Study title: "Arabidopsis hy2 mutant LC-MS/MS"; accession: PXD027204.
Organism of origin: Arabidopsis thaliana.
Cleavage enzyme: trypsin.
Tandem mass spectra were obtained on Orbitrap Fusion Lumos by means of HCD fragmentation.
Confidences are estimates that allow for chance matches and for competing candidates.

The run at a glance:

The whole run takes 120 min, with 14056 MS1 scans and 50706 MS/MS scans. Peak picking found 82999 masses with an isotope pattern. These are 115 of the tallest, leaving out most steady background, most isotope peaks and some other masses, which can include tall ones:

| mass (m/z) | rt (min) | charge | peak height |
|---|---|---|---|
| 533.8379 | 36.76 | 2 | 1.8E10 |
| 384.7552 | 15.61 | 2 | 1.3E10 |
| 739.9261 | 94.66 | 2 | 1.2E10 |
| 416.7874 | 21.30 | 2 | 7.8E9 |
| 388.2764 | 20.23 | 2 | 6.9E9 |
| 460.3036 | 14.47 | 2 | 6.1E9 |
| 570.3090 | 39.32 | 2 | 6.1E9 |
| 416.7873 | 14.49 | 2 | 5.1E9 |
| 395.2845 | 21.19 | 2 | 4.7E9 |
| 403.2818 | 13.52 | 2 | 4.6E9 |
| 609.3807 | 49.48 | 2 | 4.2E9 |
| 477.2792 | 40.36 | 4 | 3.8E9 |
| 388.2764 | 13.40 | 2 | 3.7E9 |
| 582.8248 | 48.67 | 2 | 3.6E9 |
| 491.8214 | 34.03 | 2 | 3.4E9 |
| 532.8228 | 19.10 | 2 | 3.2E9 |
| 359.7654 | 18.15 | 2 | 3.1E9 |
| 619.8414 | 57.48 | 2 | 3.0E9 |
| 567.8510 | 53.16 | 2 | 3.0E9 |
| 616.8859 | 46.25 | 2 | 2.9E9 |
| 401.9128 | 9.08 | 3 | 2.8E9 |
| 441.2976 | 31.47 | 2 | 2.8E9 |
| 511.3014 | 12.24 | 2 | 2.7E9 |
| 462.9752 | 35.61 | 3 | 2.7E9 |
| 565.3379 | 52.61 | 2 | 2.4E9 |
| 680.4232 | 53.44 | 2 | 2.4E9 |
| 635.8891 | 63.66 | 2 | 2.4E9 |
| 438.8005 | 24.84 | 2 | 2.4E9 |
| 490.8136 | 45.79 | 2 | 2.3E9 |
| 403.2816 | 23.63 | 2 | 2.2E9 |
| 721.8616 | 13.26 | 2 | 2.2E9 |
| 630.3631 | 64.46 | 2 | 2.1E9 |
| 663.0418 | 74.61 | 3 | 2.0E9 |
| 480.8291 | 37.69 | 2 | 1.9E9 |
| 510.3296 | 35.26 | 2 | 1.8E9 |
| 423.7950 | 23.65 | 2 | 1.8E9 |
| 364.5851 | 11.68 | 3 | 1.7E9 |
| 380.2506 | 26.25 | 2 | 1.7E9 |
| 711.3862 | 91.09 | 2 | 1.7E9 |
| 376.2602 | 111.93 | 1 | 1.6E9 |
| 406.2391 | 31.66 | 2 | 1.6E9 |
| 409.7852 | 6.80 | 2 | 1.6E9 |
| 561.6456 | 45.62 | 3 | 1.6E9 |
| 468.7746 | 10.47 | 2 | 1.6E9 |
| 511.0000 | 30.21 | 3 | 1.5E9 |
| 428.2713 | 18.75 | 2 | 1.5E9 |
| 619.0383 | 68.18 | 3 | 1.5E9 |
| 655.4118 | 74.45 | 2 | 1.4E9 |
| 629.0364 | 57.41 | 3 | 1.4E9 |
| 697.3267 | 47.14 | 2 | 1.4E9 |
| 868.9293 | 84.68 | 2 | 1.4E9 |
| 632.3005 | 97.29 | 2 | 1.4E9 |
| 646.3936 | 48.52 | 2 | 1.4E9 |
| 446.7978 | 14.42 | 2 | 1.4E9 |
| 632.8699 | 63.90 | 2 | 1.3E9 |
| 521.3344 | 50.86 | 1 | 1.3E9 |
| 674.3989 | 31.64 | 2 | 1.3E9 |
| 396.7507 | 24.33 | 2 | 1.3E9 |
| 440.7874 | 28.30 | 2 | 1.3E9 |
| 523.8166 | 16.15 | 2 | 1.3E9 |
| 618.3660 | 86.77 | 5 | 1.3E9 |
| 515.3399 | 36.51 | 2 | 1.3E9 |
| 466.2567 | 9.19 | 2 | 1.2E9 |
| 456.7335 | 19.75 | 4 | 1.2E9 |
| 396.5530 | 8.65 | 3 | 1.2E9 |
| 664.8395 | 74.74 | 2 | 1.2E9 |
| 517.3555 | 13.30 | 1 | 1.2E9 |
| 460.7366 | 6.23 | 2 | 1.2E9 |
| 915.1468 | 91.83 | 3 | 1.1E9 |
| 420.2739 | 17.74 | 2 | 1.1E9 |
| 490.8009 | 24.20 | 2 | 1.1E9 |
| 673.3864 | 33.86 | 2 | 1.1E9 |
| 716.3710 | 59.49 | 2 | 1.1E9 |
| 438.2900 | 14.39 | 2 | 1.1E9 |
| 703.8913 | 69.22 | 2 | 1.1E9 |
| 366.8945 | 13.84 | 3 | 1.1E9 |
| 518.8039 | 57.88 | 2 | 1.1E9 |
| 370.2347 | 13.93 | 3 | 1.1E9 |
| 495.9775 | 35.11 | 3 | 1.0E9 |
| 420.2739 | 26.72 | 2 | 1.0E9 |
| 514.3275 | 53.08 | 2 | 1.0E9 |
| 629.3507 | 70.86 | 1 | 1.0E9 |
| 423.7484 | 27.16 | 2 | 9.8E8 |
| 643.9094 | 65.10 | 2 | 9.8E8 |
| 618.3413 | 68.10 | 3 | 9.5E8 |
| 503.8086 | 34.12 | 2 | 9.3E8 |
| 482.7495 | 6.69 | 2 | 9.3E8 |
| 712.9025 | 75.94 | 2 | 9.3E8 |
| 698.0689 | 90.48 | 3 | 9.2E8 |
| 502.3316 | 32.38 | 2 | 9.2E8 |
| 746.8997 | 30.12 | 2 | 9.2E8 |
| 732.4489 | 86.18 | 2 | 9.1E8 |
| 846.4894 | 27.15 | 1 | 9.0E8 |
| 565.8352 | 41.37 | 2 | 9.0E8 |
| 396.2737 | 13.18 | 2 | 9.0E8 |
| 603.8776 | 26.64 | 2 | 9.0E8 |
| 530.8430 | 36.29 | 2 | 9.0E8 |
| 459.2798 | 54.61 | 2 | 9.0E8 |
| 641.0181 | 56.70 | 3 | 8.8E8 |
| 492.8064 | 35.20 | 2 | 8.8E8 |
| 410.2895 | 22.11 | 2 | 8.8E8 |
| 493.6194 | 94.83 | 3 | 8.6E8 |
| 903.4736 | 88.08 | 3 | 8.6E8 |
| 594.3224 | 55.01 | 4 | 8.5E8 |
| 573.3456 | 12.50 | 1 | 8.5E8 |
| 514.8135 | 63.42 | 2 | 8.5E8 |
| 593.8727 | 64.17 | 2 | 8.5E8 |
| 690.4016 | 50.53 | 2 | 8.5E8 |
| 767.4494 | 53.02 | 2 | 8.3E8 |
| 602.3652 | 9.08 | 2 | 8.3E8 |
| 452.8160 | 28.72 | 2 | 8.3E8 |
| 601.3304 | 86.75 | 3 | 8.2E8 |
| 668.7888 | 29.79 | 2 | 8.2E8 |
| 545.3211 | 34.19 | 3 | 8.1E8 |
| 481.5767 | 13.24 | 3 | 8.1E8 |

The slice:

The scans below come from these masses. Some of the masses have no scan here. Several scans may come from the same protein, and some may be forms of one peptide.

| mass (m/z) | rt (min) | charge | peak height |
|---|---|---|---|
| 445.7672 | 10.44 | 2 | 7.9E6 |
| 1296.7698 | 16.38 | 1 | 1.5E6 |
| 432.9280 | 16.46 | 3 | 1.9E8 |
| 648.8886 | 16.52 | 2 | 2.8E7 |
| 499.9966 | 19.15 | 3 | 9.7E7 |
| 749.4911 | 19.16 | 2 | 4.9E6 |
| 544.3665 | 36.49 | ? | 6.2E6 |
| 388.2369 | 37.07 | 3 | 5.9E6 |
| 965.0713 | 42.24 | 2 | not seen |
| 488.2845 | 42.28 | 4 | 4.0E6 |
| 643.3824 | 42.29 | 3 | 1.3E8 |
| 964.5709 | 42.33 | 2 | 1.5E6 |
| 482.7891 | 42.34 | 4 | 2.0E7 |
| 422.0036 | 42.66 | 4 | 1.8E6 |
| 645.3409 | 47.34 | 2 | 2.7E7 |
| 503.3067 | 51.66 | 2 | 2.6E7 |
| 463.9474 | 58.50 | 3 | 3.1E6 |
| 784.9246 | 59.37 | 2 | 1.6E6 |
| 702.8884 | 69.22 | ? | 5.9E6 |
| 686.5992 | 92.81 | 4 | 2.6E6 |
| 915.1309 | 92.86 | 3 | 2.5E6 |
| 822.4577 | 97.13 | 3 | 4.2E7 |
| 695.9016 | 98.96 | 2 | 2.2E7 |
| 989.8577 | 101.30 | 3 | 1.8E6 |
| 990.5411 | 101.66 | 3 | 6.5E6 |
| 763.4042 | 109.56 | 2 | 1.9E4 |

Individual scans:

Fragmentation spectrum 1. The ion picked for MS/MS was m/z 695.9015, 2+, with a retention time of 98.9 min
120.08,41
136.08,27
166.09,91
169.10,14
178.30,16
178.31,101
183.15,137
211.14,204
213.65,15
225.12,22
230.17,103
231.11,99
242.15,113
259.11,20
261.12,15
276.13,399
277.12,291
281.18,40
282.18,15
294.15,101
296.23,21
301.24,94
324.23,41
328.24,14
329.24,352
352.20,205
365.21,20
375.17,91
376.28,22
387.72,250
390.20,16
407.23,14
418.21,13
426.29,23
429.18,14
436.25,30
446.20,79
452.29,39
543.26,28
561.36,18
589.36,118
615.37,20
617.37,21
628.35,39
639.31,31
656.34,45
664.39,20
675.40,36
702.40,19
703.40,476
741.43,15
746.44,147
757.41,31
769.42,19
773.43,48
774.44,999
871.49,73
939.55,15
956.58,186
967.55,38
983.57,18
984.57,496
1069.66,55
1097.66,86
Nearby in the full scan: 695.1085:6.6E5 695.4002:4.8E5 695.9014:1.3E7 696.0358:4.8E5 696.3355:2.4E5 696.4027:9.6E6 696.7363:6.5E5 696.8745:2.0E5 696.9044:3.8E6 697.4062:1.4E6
Plausible peptides: {"[+229.1629]-VPYNAPLIQF": "99%"}
Fragment matches:
b5	774.44
b7	984.57
b4	703.40
y2-H2O	276.13
b1	329.24
y2-NH3	277.12
int PL	211.14
a7	956.58
a5	746.44
int PL-CO	183.15
b3	589.36
int IQ	242.15
intact tag	230.17
y2	294.15
a1	301.24
int PYN	375.17
y1	166.09
b8	1097.66
int PYNA	446.20
b6	871.49
a8	1069.66
int PYNAPL	656.34
immonium F	120.08
int PLI	324.23
int PLIQ	452.29
b7-NH3	967.55
a4	675.40
b5-NH3	757.41
int PYNAP	543.26
immonium Y	136.08
b2	426.29
y5	617.37
a3	561.36
y3-NH3	390.20
int APL	282.18
int PY	261.12
y3	407.23
int AP	169.10

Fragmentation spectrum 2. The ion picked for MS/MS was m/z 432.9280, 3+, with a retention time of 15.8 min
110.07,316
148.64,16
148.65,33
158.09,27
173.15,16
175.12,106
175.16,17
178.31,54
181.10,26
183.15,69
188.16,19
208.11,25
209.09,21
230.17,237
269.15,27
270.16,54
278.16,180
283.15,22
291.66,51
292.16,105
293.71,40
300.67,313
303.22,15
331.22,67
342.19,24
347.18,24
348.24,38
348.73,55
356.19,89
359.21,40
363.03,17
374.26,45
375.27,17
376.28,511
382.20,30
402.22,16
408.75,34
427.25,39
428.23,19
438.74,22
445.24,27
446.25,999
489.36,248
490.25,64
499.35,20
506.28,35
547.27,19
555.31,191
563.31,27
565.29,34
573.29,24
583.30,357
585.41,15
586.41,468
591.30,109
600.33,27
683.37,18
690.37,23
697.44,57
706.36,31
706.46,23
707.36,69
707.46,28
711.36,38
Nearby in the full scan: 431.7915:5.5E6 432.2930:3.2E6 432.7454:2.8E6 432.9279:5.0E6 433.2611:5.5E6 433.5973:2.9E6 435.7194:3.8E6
Plausible peptides: {"[+229.1629]-TDHQPIK[+229.1629]": "99%"}
Fragment matches:
b2	446.25
y1	376.28
y3	586.41
b3	583.30
immonium H	110.07
y2	489.36
intact tag	230.17
a3	555.31
b3++	292.16
b4++	356.19
b1	331.22
y4-NH3	697.44
y3++	293.71
precursor-NH3+++	427.25
b4	711.36
b3-H2O	565.29
b4-H2O++	347.18
b3-H2O++	283.15
b2-H2O	428.23
a4	683.37
a1	303.22

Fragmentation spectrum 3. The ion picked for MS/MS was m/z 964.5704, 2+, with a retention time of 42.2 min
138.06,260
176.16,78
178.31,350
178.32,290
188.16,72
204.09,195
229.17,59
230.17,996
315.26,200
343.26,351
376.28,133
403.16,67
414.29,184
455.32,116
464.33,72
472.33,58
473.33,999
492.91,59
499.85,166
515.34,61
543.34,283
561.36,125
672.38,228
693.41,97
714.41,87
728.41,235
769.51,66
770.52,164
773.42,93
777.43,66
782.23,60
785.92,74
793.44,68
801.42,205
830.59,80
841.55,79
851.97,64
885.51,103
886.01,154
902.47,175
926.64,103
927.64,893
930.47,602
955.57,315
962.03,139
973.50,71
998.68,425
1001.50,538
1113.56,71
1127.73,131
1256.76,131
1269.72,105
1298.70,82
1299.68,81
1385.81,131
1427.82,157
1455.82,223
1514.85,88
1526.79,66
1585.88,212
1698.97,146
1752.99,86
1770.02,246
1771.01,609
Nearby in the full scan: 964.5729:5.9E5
Plausible peptides: {"[+229.1629]-LAEEEEAPK[+229.1629]PK[+229.1629]": "99%"}
Fragment matches:
y2	473.33
intact tag	230.17
y4	927.64
b6	930.47
b7	1001.50
y5	998.68
b1	343.26
precursor-H2O++	955.57
b3	543.34
b9++	728.41
b4	672.38
b9	1455.82
y10	1585.88
b5	801.42
a1	315.26
b2	414.29
a6	902.47
y5++	499.85
a9	1427.82
y1	376.28
y7	1256.76
y8	1385.81
y6	1127.73
y2-H2O	455.32
y8++	693.41
a5	773.42
y9	1514.85
y3	830.59
a7	973.50
y10++	793.44
a3	515.34

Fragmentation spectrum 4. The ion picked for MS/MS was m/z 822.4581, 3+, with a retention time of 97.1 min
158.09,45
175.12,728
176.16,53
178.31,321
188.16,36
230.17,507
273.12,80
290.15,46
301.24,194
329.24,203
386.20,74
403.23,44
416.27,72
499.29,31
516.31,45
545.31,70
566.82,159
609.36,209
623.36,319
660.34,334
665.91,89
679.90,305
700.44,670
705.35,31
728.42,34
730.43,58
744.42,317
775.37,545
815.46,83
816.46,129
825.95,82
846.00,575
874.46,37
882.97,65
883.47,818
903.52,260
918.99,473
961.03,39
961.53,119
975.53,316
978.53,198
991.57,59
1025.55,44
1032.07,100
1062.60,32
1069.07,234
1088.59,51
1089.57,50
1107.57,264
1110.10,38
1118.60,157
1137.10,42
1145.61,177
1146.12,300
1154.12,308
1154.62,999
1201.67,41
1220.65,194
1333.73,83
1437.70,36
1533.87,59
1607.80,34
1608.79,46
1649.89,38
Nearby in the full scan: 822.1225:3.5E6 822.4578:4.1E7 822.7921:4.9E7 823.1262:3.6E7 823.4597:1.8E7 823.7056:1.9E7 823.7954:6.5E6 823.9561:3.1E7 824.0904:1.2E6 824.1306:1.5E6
Plausible peptides: {"[+229.1629]-VSEDDK[+229.1629]LIEYDALLLDR": "99%"}
Fragment matches:
b11++	883.47
y1	175.12
y6	700.44
y12++	846.00
b5	775.37
intact tag	230.17
b12++	918.99
b4	660.34
b7++	623.36
b9++	744.42
b13++	975.53
b8++	679.90
b16++	1146.12
y9	1107.57
y13++	903.52
y16++	1069.07
b1	329.24
y8	978.53
y10	1220.65
a1	301.24
b6++	566.82
precursor-H2O+++	816.46
b14++	1032.07
y11	1333.73
y7	815.46
b10++	825.95
y2-NH3	273.12
y3-NH3	386.20
b2	416.27
b3	545.31
y9-H2O	1089.57
y2	290.15
y4	516.31
y1-NH3	158.09
y15++	1025.55
y3	403.23
y14++	961.03
b11-H2O++	874.46
y4-NH3	499.29

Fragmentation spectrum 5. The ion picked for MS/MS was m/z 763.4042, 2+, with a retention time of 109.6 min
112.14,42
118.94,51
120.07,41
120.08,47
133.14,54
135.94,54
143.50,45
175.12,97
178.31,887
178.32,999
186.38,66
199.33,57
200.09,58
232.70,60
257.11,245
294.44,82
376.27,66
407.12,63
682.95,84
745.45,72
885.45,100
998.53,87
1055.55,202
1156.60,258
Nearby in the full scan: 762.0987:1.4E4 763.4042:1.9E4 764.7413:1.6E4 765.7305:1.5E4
Plausible peptides: no reliable match

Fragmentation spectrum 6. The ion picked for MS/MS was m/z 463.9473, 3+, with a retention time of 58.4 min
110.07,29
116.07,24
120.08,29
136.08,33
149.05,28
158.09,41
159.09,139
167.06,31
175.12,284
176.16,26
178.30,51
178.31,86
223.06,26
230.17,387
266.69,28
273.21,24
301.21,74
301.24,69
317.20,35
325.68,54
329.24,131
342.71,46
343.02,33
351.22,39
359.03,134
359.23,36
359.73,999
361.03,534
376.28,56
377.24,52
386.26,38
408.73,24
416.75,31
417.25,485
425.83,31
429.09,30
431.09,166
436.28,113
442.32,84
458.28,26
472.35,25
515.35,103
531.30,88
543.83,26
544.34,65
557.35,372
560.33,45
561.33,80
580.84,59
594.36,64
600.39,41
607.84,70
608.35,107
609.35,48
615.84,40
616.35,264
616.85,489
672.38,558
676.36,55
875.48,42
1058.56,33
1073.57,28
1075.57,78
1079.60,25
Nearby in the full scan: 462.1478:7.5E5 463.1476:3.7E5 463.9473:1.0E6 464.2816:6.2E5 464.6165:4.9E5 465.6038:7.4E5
Plausible peptides: {"[+229.1629]-VLDDWK[+229.1629]R": "99%"}
Fragment matches:
y3++	359.73
b4	672.38
y4++	417.25
intact tag	230.17
b3	557.35
y1	175.12
immonium W	159.09
b1	329.24
y2-NH3	515.35
y6++	531.30
b2	442.32
a1	301.24
int WK[+229.1629]	544.34
y1-NH3	158.09
y3-NH3++	351.22
y2++	266.69
y4-NH3++	408.73

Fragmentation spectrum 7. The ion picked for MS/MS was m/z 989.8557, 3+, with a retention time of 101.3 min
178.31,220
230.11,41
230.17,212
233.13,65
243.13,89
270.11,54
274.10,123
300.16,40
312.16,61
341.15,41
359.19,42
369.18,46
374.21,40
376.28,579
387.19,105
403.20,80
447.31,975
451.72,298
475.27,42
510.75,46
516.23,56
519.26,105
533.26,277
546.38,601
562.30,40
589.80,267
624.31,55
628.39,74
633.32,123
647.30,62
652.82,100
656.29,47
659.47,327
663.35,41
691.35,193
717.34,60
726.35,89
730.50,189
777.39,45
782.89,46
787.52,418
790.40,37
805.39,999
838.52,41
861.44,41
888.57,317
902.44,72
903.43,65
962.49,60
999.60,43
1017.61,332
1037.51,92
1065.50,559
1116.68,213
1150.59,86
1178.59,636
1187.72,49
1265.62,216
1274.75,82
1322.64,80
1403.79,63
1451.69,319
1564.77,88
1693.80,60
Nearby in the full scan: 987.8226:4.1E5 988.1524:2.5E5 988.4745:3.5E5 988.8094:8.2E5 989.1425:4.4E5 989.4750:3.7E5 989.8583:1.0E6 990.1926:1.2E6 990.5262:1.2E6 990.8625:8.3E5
Plausible peptides: {"[+229.1629]-TGSSENPYLSGEIESAVETGALVAK[+229.1629]": "99%"}
Fragment matches:
b6	805.39
y2	447.31
b9	1178.59
y3	546.38
y1	376.28
b8	1065.50
y6	787.52
y8	1017.61
y4	659.47
b12	1451.69
y7	888.57
b10	1265.62
y9	1116.68
intact tag	230.17
b5	691.35
y5	730.50
int SGE	274.10
int LSGE	387.19
a8	1037.51
int EI	243.13
b13	1564.77
a9	1150.59
y11	1274.75
b11	1322.64
b7	902.44
y12	1403.79
int PYLSGE	647.30
b14	1693.80
y10	1187.72
a6	777.39
y8-H2O	999.60
b3	475.27
int ENP	341.15
int TGA	230.11
a5	663.35
b4	562.30
int GEI	300.16
int PYL	374.21

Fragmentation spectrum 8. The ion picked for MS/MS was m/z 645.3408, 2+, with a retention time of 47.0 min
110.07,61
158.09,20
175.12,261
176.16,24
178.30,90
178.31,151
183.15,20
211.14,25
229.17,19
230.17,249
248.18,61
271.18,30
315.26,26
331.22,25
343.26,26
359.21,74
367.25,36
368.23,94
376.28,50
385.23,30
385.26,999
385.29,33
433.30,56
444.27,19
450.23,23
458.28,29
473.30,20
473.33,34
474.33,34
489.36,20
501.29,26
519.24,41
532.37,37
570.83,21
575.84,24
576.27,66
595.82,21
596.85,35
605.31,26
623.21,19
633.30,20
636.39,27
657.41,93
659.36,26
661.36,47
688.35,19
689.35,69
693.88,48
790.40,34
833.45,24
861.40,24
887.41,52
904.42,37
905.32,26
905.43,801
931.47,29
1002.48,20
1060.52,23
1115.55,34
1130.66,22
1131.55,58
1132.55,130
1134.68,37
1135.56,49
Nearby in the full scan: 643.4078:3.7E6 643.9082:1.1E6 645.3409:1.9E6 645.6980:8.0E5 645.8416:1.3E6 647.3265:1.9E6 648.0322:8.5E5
Plausible peptides: {"[+229.1629]-EC[+57.0215]GITDPLR": "99%"}
Fragment matches:
y3	385.26
b6	905.43
y1	175.12
intact tag	230.17
y3-NH3	368.23
b1	359.21
b4	689.35
b3	576.27
b6-H2O	887.41
a4	661.36
b2	519.24
y3-H2O	367.25
b8	1115.55
b5	790.40
y2-NH3	271.18
y8	931.47
int PL	211.14
a1	331.22
int PL-CO	183.15
b7	1002.48
y1-NH3	158.09

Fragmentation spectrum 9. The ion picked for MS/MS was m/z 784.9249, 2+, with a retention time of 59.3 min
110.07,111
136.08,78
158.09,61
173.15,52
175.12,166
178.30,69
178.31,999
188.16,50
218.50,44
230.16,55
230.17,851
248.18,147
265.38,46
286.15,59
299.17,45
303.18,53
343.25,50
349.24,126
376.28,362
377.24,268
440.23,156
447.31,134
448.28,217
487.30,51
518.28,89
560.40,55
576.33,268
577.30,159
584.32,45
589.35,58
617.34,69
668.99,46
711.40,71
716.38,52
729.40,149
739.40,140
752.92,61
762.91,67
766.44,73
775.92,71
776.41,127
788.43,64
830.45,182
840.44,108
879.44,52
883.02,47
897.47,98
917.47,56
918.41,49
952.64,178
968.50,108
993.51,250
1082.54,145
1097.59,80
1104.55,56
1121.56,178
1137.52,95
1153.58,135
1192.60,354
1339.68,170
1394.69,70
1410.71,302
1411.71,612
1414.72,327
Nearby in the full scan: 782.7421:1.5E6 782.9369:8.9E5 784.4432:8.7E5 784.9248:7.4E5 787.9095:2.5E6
Plausible peptides: {"[+229.1629]-FAQYTGANAIAGR": "99%"}
Fragment matches:
intact tag	230.17
y12	1192.60
b1	377.24
b3	576.33
y10	993.51
b2	448.28
y9	830.45
y11	1121.56
y1	175.12
y8	729.40
b8	1082.54
b4	739.40
b9	1153.58
precursor-NH3++	776.41
a1	349.24
b5	840.44
b7	968.50
b6	897.47
immonium Y	136.08
a4	711.40
precursor-H2O++	775.92
y1-NH3	158.09
y3-NH3	286.15
y11-NH3	1104.55
y3	303.18
b6-H2O	879.44
y5	487.30
int NAI	299.17
y6-NH3	584.32

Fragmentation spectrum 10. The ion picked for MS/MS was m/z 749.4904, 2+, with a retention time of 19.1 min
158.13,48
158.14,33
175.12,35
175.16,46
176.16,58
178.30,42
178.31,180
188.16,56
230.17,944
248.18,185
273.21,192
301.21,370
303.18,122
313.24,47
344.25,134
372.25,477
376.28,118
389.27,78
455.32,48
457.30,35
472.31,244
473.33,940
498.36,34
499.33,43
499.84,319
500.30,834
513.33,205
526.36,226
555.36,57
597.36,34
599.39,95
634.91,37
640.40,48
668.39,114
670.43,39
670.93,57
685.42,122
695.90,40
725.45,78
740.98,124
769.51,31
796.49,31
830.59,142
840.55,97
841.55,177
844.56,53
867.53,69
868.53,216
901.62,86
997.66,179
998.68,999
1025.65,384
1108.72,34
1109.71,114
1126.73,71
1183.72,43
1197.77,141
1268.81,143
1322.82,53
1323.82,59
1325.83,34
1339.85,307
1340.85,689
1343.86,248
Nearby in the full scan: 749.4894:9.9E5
Plausible peptides: {"[+229.1629]-AAQPAK[+229.1629]PK[+229.1629]": "99%"}
Fragment matches:
y5	998.68
intact tag	230.17
y2	473.33
b3	500.30
b2	372.25
b6	1025.65
b1	301.21
y5++	499.84
a3	472.31
int PAK[+229.1629]	526.36
b6++	513.33
a1	273.21
a6	997.66
y3	830.59
y7	1197.77
a2	344.25
precursor-NH3++	740.98
y1	376.28
y6-NH3	1109.71
b5	668.39
y7++	599.39
y4	901.62
y6	1126.73
y6-NH3++	555.36
y2-H2O	455.32
a5	640.40
b4	597.36

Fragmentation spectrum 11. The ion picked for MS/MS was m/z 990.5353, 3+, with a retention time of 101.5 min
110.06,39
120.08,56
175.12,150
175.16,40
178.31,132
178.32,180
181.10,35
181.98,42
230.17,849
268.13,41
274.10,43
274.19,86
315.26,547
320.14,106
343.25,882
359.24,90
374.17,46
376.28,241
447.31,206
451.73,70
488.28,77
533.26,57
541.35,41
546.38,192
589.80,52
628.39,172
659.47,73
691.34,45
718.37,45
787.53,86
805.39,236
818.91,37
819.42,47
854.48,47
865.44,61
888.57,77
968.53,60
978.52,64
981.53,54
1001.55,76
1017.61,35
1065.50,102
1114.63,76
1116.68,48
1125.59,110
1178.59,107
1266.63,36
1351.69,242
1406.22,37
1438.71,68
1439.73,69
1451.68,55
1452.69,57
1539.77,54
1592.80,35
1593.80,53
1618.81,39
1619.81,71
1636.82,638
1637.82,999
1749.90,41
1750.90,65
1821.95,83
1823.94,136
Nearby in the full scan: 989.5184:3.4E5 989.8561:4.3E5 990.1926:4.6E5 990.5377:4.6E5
Plausible peptides: {"[+229.1629]-TGSSENPYLSGEIESAVETGALVAK[+229.1629] as its M+2 isotope": "90%"}
Fragment matches:
intact tag	230.17
y1	376.28
b6	805.39
y2	447.31
y3	546.38
b9	1178.59
b8	1065.50
y6	787.53
y7	888.57
y4	659.47
b12 M+1	1452.69
b12	1451.68
y9	1116.68
b5	691.34
y8	1017.61

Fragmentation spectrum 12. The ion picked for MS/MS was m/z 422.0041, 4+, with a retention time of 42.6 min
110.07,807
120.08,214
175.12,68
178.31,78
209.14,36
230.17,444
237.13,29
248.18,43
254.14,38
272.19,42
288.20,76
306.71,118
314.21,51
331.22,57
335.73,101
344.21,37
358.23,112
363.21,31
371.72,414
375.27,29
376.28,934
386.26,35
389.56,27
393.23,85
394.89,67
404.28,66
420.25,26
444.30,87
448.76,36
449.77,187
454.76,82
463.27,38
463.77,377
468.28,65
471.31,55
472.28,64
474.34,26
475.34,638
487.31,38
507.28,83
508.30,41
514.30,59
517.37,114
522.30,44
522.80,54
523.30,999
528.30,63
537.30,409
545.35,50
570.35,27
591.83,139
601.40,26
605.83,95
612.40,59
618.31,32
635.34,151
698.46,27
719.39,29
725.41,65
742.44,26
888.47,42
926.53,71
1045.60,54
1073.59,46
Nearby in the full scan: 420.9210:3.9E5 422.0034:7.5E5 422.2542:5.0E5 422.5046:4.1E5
Plausible peptides: {"[+229.1629]-QIRDPSFHVK[+229.1629]": "99%"}
Fragment matches:
y1	376.28
immonium H	110.07
y2	475.34
intact tag	230.17
b4++	371.72
b7++	537.30
b6++	463.77
immonium F	120.08
y3++	306.71
b1	358.23
b8++	605.83
b6-H2O++	454.76
b6	926.53
b4-NH3	725.41
y6++	472.28
b7-H2O++	528.30
y3	612.40
b2	471.31
a7	1045.60
b3++	314.21
b7	1073.59
y6-H2O++	463.27
int HV-CO	209.14
b4-NH3++	363.21
int HV	237.13
b5++	420.25
b4	742.44

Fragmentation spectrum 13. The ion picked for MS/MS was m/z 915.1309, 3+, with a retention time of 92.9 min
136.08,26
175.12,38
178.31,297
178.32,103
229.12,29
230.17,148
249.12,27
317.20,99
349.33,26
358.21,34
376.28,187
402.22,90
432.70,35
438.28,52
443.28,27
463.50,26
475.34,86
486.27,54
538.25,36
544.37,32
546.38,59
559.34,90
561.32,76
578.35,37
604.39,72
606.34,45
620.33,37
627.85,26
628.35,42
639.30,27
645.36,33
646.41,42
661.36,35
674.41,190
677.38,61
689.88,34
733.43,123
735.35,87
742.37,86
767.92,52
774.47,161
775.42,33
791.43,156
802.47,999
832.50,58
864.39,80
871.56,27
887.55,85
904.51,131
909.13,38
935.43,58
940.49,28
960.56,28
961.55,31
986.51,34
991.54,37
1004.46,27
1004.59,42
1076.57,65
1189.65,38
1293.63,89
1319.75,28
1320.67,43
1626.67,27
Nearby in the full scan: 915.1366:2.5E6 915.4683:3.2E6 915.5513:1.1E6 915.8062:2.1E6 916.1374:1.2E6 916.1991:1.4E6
Plausible peptides: {"[+229.1629]-GDFADEASATTESDIEETLK[+229.1629]R": "90%"}
Fragment matches:
intact tag	230.17
b2	402.22
y7++	559.34
b5	735.35
b6	864.39
b7	935.43
y5++	438.28
y6	1004.59
y1	175.12
precursor-H2O+++	909.13
b4	620.33
y11++	775.42
y9	1319.75
y15++	940.49
b8-H2O	1004.46
Probable co-eluting peptide: [+229.1629]-VNYANISTNNYALDEVEEVK[+229.1629] (3+, m/z 915.14): y1 376.28, b2 443.28, y2 475.34, y3 604.39, b3 606.34, b4 677.38, y4 733.43, b5 791.43, y5 832.50, b6 904.51, y6 961.55, b7 991.54, y7 1076.57, y8 1189.65, b10 1320.67

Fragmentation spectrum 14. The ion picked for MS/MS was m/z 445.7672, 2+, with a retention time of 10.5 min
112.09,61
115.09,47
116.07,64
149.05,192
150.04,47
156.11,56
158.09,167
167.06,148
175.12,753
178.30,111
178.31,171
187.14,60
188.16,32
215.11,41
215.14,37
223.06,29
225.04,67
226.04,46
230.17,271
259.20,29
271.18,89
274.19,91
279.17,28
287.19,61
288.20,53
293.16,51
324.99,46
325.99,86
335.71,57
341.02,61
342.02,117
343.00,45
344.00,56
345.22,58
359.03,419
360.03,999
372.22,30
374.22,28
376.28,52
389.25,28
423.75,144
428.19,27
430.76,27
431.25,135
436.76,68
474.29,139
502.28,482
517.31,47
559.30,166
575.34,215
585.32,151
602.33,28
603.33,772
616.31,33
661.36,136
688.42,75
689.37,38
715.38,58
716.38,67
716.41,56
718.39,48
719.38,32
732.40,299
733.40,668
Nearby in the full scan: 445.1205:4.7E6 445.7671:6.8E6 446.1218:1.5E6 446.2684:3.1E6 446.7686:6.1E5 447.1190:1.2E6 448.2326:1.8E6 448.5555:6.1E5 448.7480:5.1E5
Plausible peptides: {"[+229.1629]-GSGATIR": "99%"}
Fragment matches:
b5	603.33
y1	175.12
b4	502.28
intact tag	230.17
a5	575.34
y1-NH3	158.09
b5-H2O	585.32
a4	474.29
b3	431.25
y2-NH3	271.18
a6	688.42
precursor-H2O++	436.76
b1	287.19
immonium R-NH3	112.09
b6	716.41
y2	288.20
y5	517.31
y3-NH3	372.22
a1	259.20
b2	374.22
y3	389.25

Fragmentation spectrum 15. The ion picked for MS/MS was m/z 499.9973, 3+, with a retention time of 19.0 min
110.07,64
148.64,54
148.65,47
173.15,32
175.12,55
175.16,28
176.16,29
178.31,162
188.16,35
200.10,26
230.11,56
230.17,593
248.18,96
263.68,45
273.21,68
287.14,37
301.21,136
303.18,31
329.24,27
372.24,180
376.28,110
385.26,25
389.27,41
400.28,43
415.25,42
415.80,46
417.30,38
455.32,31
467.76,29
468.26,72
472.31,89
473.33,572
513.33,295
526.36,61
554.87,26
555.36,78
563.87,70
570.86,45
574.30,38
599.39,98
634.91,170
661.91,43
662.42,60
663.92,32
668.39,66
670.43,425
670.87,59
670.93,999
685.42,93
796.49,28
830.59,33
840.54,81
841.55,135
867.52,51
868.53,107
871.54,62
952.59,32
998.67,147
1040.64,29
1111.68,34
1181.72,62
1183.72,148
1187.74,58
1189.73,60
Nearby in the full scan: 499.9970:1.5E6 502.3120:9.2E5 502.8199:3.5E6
Same neutral mass as scan 10, at another charge and at about the same time. The peaks in common include that scan's b2, b5, b6++, y1, y2, y3, y5 and y7++.
Plausible peptides: {"[+229.1629]-AAQPAK[+229.1629]PK[+229.1629]": "99%"}
Fragment matches:
intact tag	230.17
y2	473.33
b6++	513.33
b2	372.24
y5	998.67
b1	301.21
y1	376.28
y7++	599.39
a3	472.31
y6-NH3++	555.36
y6++	563.87
a1	273.21
b5	668.39
int PAK[+229.1629]	526.36
y3++	415.80
y3	830.59
y2-H2O	455.32

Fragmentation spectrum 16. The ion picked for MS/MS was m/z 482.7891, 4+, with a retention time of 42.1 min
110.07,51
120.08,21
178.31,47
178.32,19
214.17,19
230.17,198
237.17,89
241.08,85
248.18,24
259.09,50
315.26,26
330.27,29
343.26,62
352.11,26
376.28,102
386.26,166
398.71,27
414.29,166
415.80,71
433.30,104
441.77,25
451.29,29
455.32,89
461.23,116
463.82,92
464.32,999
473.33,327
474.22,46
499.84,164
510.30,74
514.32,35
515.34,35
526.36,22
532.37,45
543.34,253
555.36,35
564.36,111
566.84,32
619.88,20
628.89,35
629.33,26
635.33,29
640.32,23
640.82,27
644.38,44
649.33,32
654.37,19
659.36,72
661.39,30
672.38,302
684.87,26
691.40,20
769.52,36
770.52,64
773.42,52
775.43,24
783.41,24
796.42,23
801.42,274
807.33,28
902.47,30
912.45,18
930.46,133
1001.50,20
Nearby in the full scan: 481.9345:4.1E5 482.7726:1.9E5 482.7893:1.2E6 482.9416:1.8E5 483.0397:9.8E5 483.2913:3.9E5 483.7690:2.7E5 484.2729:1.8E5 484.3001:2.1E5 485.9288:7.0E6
The same neutral mass as scan 3, at another charge and at about the same time. Shared peaks include that scan's b3, b4, b5, b6, b7, y1, y2 and y5++.
Plausible peptides: {"[+229.1629]-LAEEEEAPK[+229.1629]PK[+229.1629]": "99%"}
Fragment matches:
y4++	464.32
y2	473.33
b4	672.38
b5	801.42
b3	543.34
intact tag	230.17
b2	414.29
y5++	499.84
b6	930.46
y6++	564.36
y1	376.28
y2-H2O	455.32
y2++	237.17
int EE-H2O	241.08
y3++	415.80
b1	343.26
a5	773.42
int EE	259.09
a4	644.38
y6-H2O++	555.36
y7++	628.89
a3	515.34
a6	902.47
a1	315.26
b5-H2O	783.41
int APK[+229.1629]	526.36
b7	1001.50
y7-H2O++	619.88
b4-H2O	654.37
b6-H2O	912.45

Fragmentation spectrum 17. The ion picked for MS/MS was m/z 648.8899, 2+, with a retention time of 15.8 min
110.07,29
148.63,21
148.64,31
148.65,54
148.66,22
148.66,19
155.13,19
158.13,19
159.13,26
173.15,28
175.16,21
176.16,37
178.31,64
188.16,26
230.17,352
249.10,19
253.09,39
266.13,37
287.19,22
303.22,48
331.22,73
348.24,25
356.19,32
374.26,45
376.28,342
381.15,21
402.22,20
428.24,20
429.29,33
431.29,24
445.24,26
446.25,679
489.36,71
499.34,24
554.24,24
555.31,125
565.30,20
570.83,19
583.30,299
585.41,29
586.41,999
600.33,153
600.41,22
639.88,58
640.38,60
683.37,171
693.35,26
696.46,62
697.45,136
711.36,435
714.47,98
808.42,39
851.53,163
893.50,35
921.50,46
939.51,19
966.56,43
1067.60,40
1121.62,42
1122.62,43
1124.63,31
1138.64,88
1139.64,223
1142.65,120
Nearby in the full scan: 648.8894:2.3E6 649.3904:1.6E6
The same neutral mass as scan 2, in a different charge state and at about the same time. The peaks in common include scan 2's b1, b2, b3, b4, b4++, y1, y2 and y3.
Plausible peptides: {"[+229.1629]-TDHQPIK[+229.1629]": "99%"}
Fragment matches:
y3	586.41
b2	446.25
b4	711.36
intact tag	230.17
y1	376.28
b3	583.30
a4	683.37
y5	851.53
y4-NH3	697.45
a3	555.31
y4	714.47
b1	331.22
y2	489.36
y4-H2O	696.46
precursor-NH3++	640.38
precursor-H2O++	639.88
a1	303.22
b6	921.50
y6	966.56
int DH	253.09
b5	808.42
int HQ	266.13
a6	893.50
b4++	356.19
immonium H	110.07
b4-H2O	693.35
int DHQ	381.15
b2-H2O	428.24
b3-H2O	565.30

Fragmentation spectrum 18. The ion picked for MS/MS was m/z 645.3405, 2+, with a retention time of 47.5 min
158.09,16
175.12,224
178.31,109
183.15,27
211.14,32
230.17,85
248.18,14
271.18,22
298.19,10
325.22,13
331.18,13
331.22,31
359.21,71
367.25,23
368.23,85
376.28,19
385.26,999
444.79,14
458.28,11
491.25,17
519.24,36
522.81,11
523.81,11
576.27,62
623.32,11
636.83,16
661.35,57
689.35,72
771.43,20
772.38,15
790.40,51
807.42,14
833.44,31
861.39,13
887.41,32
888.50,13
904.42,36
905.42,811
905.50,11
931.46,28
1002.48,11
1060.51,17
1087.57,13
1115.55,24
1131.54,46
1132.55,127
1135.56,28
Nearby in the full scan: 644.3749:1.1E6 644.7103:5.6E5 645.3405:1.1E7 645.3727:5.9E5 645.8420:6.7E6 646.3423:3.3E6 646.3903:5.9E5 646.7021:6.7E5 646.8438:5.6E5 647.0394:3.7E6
Same precursor as scan 8. Recurring here: scan 8's b3, b4, b5, b6, b7, y1, y3 and y8.
Plausible peptides: {"[+229.1629]-EC[+57.0215]GITDPLR": "99%"}
Fragment matches:
y3	385.26
b6	905.42
y1	175.12
intact tag	230.17
y3-NH3	368.23
b4	689.35
b1	359.21
b3	576.27
a4	661.35
b5	790.40
b2	519.24
b6-H2O	887.41
int PL	211.14
a1	331.22
y8	931.46
int PL-CO	183.15
y3-H2O	367.25
y2-NH3	271.18
y7	771.43
a2	491.25
y1-NH3	158.09
b5-H2O	772.38
b7	1002.48

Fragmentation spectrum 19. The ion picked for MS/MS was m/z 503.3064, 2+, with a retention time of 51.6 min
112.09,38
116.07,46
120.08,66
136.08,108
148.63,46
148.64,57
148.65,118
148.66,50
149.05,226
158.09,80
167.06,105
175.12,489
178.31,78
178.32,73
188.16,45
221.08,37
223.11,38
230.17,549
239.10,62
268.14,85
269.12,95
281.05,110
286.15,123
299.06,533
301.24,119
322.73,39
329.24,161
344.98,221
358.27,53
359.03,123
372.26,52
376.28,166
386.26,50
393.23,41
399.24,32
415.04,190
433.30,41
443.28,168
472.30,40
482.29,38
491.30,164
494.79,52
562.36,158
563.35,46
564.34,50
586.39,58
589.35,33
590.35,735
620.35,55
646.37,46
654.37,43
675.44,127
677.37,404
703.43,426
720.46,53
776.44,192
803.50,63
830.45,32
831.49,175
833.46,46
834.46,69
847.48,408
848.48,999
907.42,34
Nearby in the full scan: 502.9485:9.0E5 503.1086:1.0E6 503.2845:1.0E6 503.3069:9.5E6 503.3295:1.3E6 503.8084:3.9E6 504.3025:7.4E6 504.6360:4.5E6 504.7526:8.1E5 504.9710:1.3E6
Plausible peptides: {"[+229.1629]-VGGFLQR": "99%"}
Fragment matches:
b4	590.35
intact tag	230.17
y1	175.12
b5	703.43
y6	677.37
b6	831.49
b3	443.28
b1	329.24
a4	562.36
a5	675.44
y2-NH3	286.15
a1	301.24
y1-NH3	158.09
immonium F	120.08
a6	803.50
y5	620.35
a2	358.27
precursor-NH3++	494.79
b2	386.26
immonium R-NH3	112.09
y3-NH3	399.24

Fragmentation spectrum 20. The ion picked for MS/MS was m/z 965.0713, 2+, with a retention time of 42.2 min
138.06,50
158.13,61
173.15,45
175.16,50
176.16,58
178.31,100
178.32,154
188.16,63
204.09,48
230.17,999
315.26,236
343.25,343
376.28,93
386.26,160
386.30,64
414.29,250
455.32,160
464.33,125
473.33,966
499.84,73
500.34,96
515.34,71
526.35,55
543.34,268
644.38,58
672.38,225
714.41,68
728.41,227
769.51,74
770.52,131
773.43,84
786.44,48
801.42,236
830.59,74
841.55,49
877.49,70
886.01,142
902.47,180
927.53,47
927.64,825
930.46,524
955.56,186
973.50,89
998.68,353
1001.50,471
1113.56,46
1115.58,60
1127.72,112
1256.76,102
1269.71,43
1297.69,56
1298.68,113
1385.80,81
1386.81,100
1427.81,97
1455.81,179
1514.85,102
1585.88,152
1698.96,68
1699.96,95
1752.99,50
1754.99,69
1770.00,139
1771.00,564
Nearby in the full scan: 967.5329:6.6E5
Plausible peptides: {"[+229.1629]-LAEEEEAPK[+229.1629]PK[+229.1629] as its M+1 isotope": "99%"}
Fragment matches:
intact tag	230.17
y2	473.33
y4	927.64
b6	930.46
b7	1001.50
y5	998.68
b1	343.25
b3	543.34
b2	414.29
b5	801.42
a1	315.26
b9++	728.41
b4	672.38
precursor-H2O++	955.56
a6	902.47
b9	1455.81
y2-H2O	455.32
y10	1585.88
y6	1127.72
y9	1514.85
y7	1256.76
y8 M+1	1386.81
a9	1427.81
y5++ M+1	500.34
y1	376.28
a7	973.50
a5	773.43
y8	1385.80
y3	830.59
y5++	499.84
a3	515.34
a2	386.30
a4	644.38
int APK[+229.1629]	526.35

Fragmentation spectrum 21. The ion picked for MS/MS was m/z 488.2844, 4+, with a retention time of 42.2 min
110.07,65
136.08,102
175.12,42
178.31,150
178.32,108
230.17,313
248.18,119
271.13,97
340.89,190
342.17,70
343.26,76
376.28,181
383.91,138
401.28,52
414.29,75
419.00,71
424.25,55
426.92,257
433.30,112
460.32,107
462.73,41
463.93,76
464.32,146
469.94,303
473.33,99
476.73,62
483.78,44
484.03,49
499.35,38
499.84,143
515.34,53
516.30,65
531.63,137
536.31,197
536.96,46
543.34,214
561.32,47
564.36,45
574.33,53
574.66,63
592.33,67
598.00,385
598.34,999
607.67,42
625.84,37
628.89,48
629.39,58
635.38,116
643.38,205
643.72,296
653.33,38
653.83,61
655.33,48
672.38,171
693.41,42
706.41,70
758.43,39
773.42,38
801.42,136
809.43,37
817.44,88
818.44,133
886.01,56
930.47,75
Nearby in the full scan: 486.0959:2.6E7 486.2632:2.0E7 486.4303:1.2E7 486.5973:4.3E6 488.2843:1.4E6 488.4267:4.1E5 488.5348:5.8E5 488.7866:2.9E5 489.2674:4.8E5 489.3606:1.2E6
Plausible peptides: none found

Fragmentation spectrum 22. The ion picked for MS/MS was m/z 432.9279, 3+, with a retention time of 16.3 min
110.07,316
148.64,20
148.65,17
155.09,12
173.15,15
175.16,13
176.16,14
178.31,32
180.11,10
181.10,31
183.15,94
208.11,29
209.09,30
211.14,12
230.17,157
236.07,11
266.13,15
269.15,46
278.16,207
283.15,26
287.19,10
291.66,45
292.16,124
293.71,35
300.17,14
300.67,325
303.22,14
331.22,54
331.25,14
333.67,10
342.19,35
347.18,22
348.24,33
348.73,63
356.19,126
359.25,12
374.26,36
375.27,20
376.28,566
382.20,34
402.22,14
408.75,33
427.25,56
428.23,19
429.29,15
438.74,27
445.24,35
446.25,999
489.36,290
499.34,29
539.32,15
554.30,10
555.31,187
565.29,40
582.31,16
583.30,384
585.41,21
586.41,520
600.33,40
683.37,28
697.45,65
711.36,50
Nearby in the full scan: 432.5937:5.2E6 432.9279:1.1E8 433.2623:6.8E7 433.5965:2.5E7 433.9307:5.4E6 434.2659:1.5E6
Same precursor as scan 2. The peaks in common include that scan's b3, b3++, b4, b4++, y1, y2, y3 and y3++.
Plausible peptides: {"[+229.1629]-TDHQPIK[+229.1629]": "99%"}
Fragment matches:
b2	446.25
y1	376.28
y3	586.41
b3	583.30
immonium H	110.07
y2	489.36
a3	555.31
intact tag	230.17
b4++	356.19
b3++	292.16
int PI-CO	183.15
y4-NH3	697.45
precursor-NH3+++	427.25
b1	331.22
b4	711.36
b3-H2O	565.29
y3++	293.71
a4	683.37
b3-H2O++	283.15
b4-H2O++	347.18
b2-H2O	428.23
int HQ	266.13
a1	303.22
y1-NH3	359.25
int PI	211.14

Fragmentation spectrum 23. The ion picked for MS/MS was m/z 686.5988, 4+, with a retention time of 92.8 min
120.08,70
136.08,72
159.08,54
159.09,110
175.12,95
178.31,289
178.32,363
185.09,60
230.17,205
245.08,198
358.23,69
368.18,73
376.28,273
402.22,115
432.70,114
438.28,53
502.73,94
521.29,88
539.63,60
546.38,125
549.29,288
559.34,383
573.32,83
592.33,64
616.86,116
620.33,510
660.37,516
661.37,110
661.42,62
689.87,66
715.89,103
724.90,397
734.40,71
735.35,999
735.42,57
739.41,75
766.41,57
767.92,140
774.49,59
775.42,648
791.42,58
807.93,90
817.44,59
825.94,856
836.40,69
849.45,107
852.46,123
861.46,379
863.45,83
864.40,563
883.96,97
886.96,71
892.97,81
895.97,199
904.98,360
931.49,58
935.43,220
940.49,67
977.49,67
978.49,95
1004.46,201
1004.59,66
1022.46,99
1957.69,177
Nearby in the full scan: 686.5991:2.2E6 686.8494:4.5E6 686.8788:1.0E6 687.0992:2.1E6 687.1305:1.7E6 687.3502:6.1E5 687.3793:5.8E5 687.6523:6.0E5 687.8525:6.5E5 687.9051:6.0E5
Same neutral mass as scan 13, at another charge and at about the same time. Recurring here: that scan's b5, b6, b7, y1, y5++, y7++, y11++ and y15++.
Plausible peptides: {"[+229.1629]-GDFADEASATTESDIEETLK[+229.1629]R": "99%"}
Fragment matches:
b5	735.35
y12++	825.94
y11++	775.42
b6	864.40
y9++	660.37
b4	620.33
y10++	724.90
y7++	559.34
y13++	861.46
y14++	904.98
b3	549.29
b7	935.43
intact tag	230.17
b8-H2O	1004.46
y14-H2O++	895.97
int DE	245.08
y13-H2O++	852.46
y8++	616.86
b2	402.22
y10-H2O++	715.89
b8	1022.46
y1	175.12
a3	521.29
immonium F	120.08
a6	836.40
y15++	940.49
a4	592.33
y15-H2O++	931.49
y11-H2O++	766.41
int AS	159.08
y5++	438.28

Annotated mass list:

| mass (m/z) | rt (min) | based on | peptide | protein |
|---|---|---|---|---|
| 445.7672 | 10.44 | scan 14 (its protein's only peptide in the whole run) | [+229.1629]-GSGATIR | LCB2a (or a close relative) (rests on one peptide) |
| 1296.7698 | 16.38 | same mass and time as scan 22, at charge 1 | [+229.1629]-TDHQPIK[+229.1629] | RPSaA (or a close relative) |
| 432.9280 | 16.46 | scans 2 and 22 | [+229.1629]-TDHQPIK[+229.1629] | RPSaA (or a close relative) |
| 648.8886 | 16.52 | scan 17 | [+229.1629]-TDHQPIK[+229.1629] | RPSaA (or a close relative) |
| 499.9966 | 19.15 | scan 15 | [+229.1629]-AAQPAK[+229.1629]PK[+229.1629] | At1g09640 |
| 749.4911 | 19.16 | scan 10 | [+229.1629]-AAQPAK[+229.1629]PK[+229.1629] | At1g09640 |
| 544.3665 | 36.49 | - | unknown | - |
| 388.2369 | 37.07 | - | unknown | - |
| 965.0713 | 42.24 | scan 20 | [+229.1629]-LAEEEEAPK[+229.1629]PK[+229.1629] as its M+1 isotope | At1g09640 |
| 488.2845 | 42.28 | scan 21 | unknown | - |
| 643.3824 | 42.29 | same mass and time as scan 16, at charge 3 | [+229.1629]-LAEEEEAPK[+229.1629]PK[+229.1629] | At1g09640 |
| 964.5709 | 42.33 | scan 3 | [+229.1629]-LAEEEEAPK[+229.1629]PK[+229.1629] | At1g09640 |
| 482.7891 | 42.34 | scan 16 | [+229.1629]-LAEEEEAPK[+229.1629]PK[+229.1629] | At1g09640 |
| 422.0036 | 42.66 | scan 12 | [+229.1629]-QIRDPSFHVK[+229.1629] | PPC2 |
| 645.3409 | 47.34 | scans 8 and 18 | [+229.1629]-EC[+57.0215]GITDPLR | PPC2 |
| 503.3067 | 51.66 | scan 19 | [+229.1629]-VGGFLQR | At1g09640 (or a close relative) |
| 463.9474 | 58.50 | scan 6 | [+229.1629]-VLDDWK[+229.1629]R | At1g09640 (or a close relative) |
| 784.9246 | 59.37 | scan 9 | [+229.1629]-FAQYTGANAIAGR | RPSaA |
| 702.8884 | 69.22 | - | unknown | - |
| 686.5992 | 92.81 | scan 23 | [+229.1629]-GDFADEASATTESDIEETLK[+229.1629]R | PPC2 |
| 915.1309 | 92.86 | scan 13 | [+229.1629]-GDFADEASATTESDIEETLK[+229.1629]R | PPC2 |
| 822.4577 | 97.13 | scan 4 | [+229.1629]-VSEDDK[+229.1629]LIEYDALLLDR | PPC2 |
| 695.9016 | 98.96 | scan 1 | [+229.1629]-VPYNAPLIQF | PPC2 (or a close relative) |
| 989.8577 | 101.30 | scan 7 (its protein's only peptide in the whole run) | [+229.1629]-TGSSENPYLSGEIESAVETGALVAK[+229.1629] | MLN51 (rests on one peptide) |
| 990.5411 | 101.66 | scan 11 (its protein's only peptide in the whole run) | [+229.1629]-TGSSENPYLSGEIESAVETGALVAK[+229.1629] as its M+2 isotope | MLN51 (rests on one peptide) |
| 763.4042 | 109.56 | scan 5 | unknown | - |

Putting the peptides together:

- Scans 1, 4, 8, 12, 13, 18 and 23: 5 peptides of Phosphoenolpyruvate carboxylase 2 (PPC2, Q5GM68). These scans cover residues 24-40, 125-145, 271-280, 545-553 and 904-913 of its 963 residues. 1 of the peptides could also come from a close relative.
- Scans 2, 9, 17 and 22: 2 peptides of Small ribosomal subunit protein uS2z (RPSaA, Q08682). These scans cover residues 94-106 and 133-139 of its 298 residues. 1 of the peptides could also come from a close relative.
- Scans 3, 6, 10, 15, 16, 19 and 20: 4 peptides of Probable elongation factor 1-gamma 1 (At1g09640, O04487). These scans cover residues 220-227, 243-253, 267-273 and 322-328 of its 414 residues. 2 of the peptides could also come from a close relative.